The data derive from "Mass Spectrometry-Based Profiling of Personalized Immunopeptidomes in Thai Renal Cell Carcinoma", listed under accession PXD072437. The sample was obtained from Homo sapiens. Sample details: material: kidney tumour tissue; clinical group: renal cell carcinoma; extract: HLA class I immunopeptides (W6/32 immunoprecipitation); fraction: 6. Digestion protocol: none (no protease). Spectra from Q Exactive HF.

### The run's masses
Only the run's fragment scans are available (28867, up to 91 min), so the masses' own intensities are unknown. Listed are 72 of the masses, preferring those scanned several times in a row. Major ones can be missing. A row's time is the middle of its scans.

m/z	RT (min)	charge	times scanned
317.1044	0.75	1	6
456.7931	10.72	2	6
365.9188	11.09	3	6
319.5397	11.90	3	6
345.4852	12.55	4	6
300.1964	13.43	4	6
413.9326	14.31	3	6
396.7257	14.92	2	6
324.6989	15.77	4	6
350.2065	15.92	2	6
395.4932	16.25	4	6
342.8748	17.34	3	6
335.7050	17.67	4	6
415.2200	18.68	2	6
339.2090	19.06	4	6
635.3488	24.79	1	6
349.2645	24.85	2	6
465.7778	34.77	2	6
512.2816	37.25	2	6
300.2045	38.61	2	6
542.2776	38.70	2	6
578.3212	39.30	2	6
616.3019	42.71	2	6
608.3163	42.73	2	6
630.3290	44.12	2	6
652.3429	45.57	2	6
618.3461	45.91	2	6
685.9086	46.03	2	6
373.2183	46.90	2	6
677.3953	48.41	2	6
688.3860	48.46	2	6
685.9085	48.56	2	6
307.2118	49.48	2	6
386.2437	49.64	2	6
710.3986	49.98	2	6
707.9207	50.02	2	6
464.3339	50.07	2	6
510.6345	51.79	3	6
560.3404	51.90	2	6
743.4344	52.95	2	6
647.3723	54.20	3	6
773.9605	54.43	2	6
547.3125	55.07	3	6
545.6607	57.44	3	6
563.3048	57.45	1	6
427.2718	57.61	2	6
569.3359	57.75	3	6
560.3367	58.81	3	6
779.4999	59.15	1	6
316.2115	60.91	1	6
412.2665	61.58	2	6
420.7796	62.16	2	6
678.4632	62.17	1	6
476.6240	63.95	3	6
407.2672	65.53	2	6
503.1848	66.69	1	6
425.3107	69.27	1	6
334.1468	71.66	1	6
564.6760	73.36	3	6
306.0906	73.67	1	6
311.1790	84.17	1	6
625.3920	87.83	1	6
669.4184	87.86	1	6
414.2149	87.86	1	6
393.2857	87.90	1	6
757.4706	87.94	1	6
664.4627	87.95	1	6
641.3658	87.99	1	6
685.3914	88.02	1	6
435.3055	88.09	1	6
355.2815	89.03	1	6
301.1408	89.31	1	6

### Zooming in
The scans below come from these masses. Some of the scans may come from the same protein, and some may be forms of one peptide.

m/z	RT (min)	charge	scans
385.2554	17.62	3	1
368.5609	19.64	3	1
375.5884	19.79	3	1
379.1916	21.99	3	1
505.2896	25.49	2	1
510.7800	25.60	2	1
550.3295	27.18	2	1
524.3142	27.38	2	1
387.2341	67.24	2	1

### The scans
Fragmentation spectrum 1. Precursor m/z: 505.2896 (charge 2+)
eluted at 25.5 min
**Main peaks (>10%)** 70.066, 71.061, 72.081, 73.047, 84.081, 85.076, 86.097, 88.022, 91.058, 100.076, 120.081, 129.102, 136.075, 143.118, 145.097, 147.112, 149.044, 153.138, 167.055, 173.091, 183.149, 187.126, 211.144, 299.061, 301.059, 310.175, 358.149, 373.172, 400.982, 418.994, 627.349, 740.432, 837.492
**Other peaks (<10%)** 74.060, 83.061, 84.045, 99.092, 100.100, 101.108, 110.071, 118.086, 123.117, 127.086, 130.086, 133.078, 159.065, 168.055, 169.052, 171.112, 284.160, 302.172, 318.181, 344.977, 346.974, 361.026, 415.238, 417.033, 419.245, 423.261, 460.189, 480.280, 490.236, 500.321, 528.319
ID: ATPLFGLYK (confidence 99%)
What each peak is: 147.112: y1 | 310.175: y2 | 423.261: y3 | 480.280: y4 | 627.349: y5 | 740.432: y6 | 837.492: y7 | 419.245: y7²⁺ | 173.091: b2 | 129.102: y1-H2O | 130.086: y1-NH3 | 145.097: a2 | 318.181: int(LFG) | 528.319: int(PLFGL) | 70.066: imm. P | 74.060: imm. T | 84.081: imm. K-NH3 | 86.097: imm. L/I | 101.108: imm. K | 120.081: imm. F | 136.075: imm. Y

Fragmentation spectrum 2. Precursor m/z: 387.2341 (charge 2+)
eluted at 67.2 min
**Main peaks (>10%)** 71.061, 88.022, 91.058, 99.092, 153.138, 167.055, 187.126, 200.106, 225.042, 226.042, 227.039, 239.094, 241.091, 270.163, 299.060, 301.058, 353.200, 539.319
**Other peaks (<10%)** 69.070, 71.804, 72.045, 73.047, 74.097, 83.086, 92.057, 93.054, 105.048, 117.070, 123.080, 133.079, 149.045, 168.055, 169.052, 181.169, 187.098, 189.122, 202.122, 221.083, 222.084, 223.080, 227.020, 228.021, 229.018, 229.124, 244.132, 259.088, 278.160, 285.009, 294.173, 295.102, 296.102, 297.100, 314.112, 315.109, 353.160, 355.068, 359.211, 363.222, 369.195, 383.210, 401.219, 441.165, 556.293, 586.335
ID: not identified

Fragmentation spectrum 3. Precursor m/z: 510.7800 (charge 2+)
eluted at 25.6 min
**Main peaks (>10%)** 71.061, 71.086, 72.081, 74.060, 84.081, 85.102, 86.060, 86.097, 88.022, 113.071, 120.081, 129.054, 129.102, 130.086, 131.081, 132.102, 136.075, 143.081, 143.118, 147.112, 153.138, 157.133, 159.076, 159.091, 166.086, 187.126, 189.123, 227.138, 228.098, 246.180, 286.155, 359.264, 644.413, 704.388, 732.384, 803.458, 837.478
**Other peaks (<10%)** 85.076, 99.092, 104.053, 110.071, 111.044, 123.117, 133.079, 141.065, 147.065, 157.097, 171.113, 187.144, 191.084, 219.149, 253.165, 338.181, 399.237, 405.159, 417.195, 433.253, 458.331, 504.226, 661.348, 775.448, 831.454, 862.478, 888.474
ID: GTSMWVLVK (confidence 99%)
What each peak is: 147.112: y1 | 246.180: y2 | 359.264: y3 | 458.331: y4 | 644.413: y5 | 775.448: y6 | 862.478: y7 | 159.076: b2 | 129.102: y1-H2O | 130.086: y1-NH3 | 141.065: b2-H2O | 228.098: b3-H2O | 131.081: a2 | 399.237: int(WVL) | 405.159: int(SMW) | 417.195: int(MWV) | 504.226: int(SMWV) | 72.081: imm. V | 74.060: imm. T | 84.081: imm. K-NH3 | 86.097: imm. L/I | 104.053: imm. M | 159.091: imm. W

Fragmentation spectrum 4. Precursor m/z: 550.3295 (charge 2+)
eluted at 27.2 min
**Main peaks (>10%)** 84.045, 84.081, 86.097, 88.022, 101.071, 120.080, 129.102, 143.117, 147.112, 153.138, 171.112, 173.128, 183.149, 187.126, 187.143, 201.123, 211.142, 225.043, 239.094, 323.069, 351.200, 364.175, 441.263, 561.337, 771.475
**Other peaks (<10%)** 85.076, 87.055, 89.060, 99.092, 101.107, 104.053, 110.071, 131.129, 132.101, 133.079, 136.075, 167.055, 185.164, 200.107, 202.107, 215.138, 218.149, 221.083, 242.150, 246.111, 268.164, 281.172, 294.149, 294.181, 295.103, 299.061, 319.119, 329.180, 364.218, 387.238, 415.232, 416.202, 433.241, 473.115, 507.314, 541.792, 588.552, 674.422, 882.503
ID: SLQPLLPGFK (confidence 95%)
What each peak is: 147.112: y1 | 294.181: y2 | 351.200: y3 | 561.337: y5 | 281.172: y5²⁺ | 674.422: y6 | 771.475: y7 | 201.123: b2 | 329.180: b3 | 129.102: y1-H2O | 882.503: y8-NH3 | 173.128: a2 | 268.164: int(LPG) | 415.232: int(LPGF) | 84.045: imm. Q-NH3 | 84.081: imm. K-NH3 | 86.097: imm. L/I | 101.071: imm. Q | 101.107: imm. K | 120.080: imm. F

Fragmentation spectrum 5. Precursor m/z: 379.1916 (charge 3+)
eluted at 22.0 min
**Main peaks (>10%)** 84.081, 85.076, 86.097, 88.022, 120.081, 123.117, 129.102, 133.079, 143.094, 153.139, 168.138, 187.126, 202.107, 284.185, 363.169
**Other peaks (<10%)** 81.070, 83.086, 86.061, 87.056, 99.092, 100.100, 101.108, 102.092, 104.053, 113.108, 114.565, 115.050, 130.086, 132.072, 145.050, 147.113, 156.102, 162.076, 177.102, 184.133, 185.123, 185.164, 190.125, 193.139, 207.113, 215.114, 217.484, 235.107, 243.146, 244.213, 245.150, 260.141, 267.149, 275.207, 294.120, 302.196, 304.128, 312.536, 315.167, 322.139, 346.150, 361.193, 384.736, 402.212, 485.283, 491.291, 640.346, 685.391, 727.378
ID: GGFFSSFMKK (confidence 99%)
What each peak is: 147.113: y1 | 275.207: y2 | 640.346: y5 | 727.378: y6 | 115.050: b2 | 129.102: y1-H2O | 130.086: y1-NH3 | 87.056: a2 | 304.128: int(FSS-H2O) | 322.139: int(FSS) | 84.081: imm. K-NH3 | 101.108: imm. K | 104.053: imm. M | 120.081: imm. F

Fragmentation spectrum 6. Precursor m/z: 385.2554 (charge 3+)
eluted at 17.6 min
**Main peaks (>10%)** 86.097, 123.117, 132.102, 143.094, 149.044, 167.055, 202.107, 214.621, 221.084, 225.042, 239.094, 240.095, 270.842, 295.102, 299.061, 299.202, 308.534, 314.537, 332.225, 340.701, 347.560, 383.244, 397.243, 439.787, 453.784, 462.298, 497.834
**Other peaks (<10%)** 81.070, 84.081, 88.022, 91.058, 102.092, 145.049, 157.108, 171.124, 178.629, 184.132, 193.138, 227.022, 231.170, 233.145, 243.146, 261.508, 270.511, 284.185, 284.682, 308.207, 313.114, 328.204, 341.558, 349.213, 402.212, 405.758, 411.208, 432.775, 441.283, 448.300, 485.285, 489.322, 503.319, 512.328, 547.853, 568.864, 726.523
ID: RRDIRILVL (confidence 99%)
What each peak is: 132.102: y1 | 231.170: y2 | 726.523: y6 | 157.108: b2²⁺ | 214.621: b3²⁺ | 349.213: b5²⁺ | 405.758: b6²⁺ | 462.298: b7²⁺ | 411.208: b3-NH3 | 340.701: b5-NH3²⁺ | 397.243: b6-NH3²⁺ | 453.784: b7-NH3²⁺ | 503.319: b8-NH3²⁺ | 86.097: imm. L/I

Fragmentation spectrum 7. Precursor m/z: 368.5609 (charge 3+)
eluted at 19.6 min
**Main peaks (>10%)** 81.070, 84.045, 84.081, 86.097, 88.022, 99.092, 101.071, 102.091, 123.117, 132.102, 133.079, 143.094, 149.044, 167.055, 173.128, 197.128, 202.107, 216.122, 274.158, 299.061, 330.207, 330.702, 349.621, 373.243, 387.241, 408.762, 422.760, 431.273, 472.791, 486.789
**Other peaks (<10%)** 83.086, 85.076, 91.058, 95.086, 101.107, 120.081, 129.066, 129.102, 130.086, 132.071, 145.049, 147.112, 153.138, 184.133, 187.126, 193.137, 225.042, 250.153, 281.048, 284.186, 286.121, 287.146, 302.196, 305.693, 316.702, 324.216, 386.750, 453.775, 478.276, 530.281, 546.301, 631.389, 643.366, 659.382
ID: RSFRILAQI (confidence 90%)
What each peak is: 132.102: y1 | 274.158: b4²⁺ | 330.702: b5²⁺ | 387.241: b6²⁺ | 422.760: b7²⁺ | 486.789: b8²⁺ | 530.281: b4-NH3 | 643.366: b5-NH3 | 478.276: b8-NH3²⁺ | 84.045: imm. Q-NH3 | 86.097: imm. L/I | 101.071: imm. Q | 120.081: imm. F

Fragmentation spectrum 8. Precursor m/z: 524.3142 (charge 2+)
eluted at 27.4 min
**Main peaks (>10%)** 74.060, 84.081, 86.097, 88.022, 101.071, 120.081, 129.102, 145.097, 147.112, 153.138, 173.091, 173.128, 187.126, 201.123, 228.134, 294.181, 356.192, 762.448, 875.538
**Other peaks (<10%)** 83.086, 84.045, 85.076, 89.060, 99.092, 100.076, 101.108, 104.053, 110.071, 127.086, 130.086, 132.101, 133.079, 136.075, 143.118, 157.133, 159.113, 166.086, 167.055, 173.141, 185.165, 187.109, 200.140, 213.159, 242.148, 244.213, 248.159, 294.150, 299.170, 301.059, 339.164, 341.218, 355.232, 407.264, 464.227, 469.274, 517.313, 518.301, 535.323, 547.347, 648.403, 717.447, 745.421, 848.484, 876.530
ID: TAINLQLFK (confidence 99%)
What each peak is: 147.112: y1 | 294.181: y2 | 407.264: y3 | 535.323: y4 | 648.403: y5 | 762.448: y6 | 875.538: y7 | 173.091: b2 | 129.102: y1-H2O | 130.086: y1-NH3 | 517.313: y4-H2O | 518.301: y4-NH3 | 745.421: y6-NH3 | 74.060: a1 | 145.097: a2 | 200.140: int(IN-CO) | 228.134: int(IN) | 242.148: int(LQ) | 299.170: int(AIN) | 341.218: int(INL) | 355.232: int(LQL) | 356.192: int(NLQ) | 469.274: int(INLQ) | 84.045: imm. Q-NH3 | 84.081: imm. K-NH3 | 86.097: imm. L/I | 101.071: imm. Q | 101.108: imm. K | 120.081: imm. F

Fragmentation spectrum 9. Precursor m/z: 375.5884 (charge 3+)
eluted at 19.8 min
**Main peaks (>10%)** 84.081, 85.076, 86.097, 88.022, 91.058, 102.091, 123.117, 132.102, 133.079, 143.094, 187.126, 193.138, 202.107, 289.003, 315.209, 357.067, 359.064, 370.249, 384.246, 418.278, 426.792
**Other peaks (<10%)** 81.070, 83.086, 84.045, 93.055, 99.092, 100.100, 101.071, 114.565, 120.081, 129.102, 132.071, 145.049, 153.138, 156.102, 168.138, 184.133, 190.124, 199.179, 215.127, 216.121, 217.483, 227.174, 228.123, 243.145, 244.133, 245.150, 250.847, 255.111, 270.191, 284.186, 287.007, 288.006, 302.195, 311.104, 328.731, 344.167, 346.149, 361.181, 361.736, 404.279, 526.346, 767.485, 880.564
ID: RIKQQLLLI (confidence 95%)
What each peak is: 132.102: y1 | 270.191: b2 | 526.346: b4 | 767.485: b6 | 384.246: b6²⁺ | 880.564: b7 | 227.174: y2-H2O | 84.045: imm. Q-NH3 | 84.081: imm. K-NH3 | 86.097: imm. L/I | 101.071: imm. Q

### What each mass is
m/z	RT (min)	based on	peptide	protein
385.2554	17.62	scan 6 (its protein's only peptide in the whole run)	RRDIRILVL	CNP (rests on one peptide)
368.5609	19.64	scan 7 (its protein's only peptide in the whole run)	RSFRILAQI	PDLIM5 (rests on one peptide)
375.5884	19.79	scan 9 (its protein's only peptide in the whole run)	RIKQQLLLI	COG7 (rests on one peptide)
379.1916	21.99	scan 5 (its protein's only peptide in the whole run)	GGFFSSFMKK	ABL2 (rests on one peptide)
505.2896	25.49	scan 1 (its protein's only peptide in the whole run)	ATPLFGLYK	SMG1 (rests on one peptide)
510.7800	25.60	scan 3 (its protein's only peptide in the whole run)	GTSMWVLVK	PGAP1 (rests on one peptide)
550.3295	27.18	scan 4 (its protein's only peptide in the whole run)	SLQPLLPGFK	UGT2A1 (rests on one peptide)
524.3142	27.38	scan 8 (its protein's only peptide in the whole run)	TAINLQLFK	DENND1B (rests on one peptide)
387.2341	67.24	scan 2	not assigned	-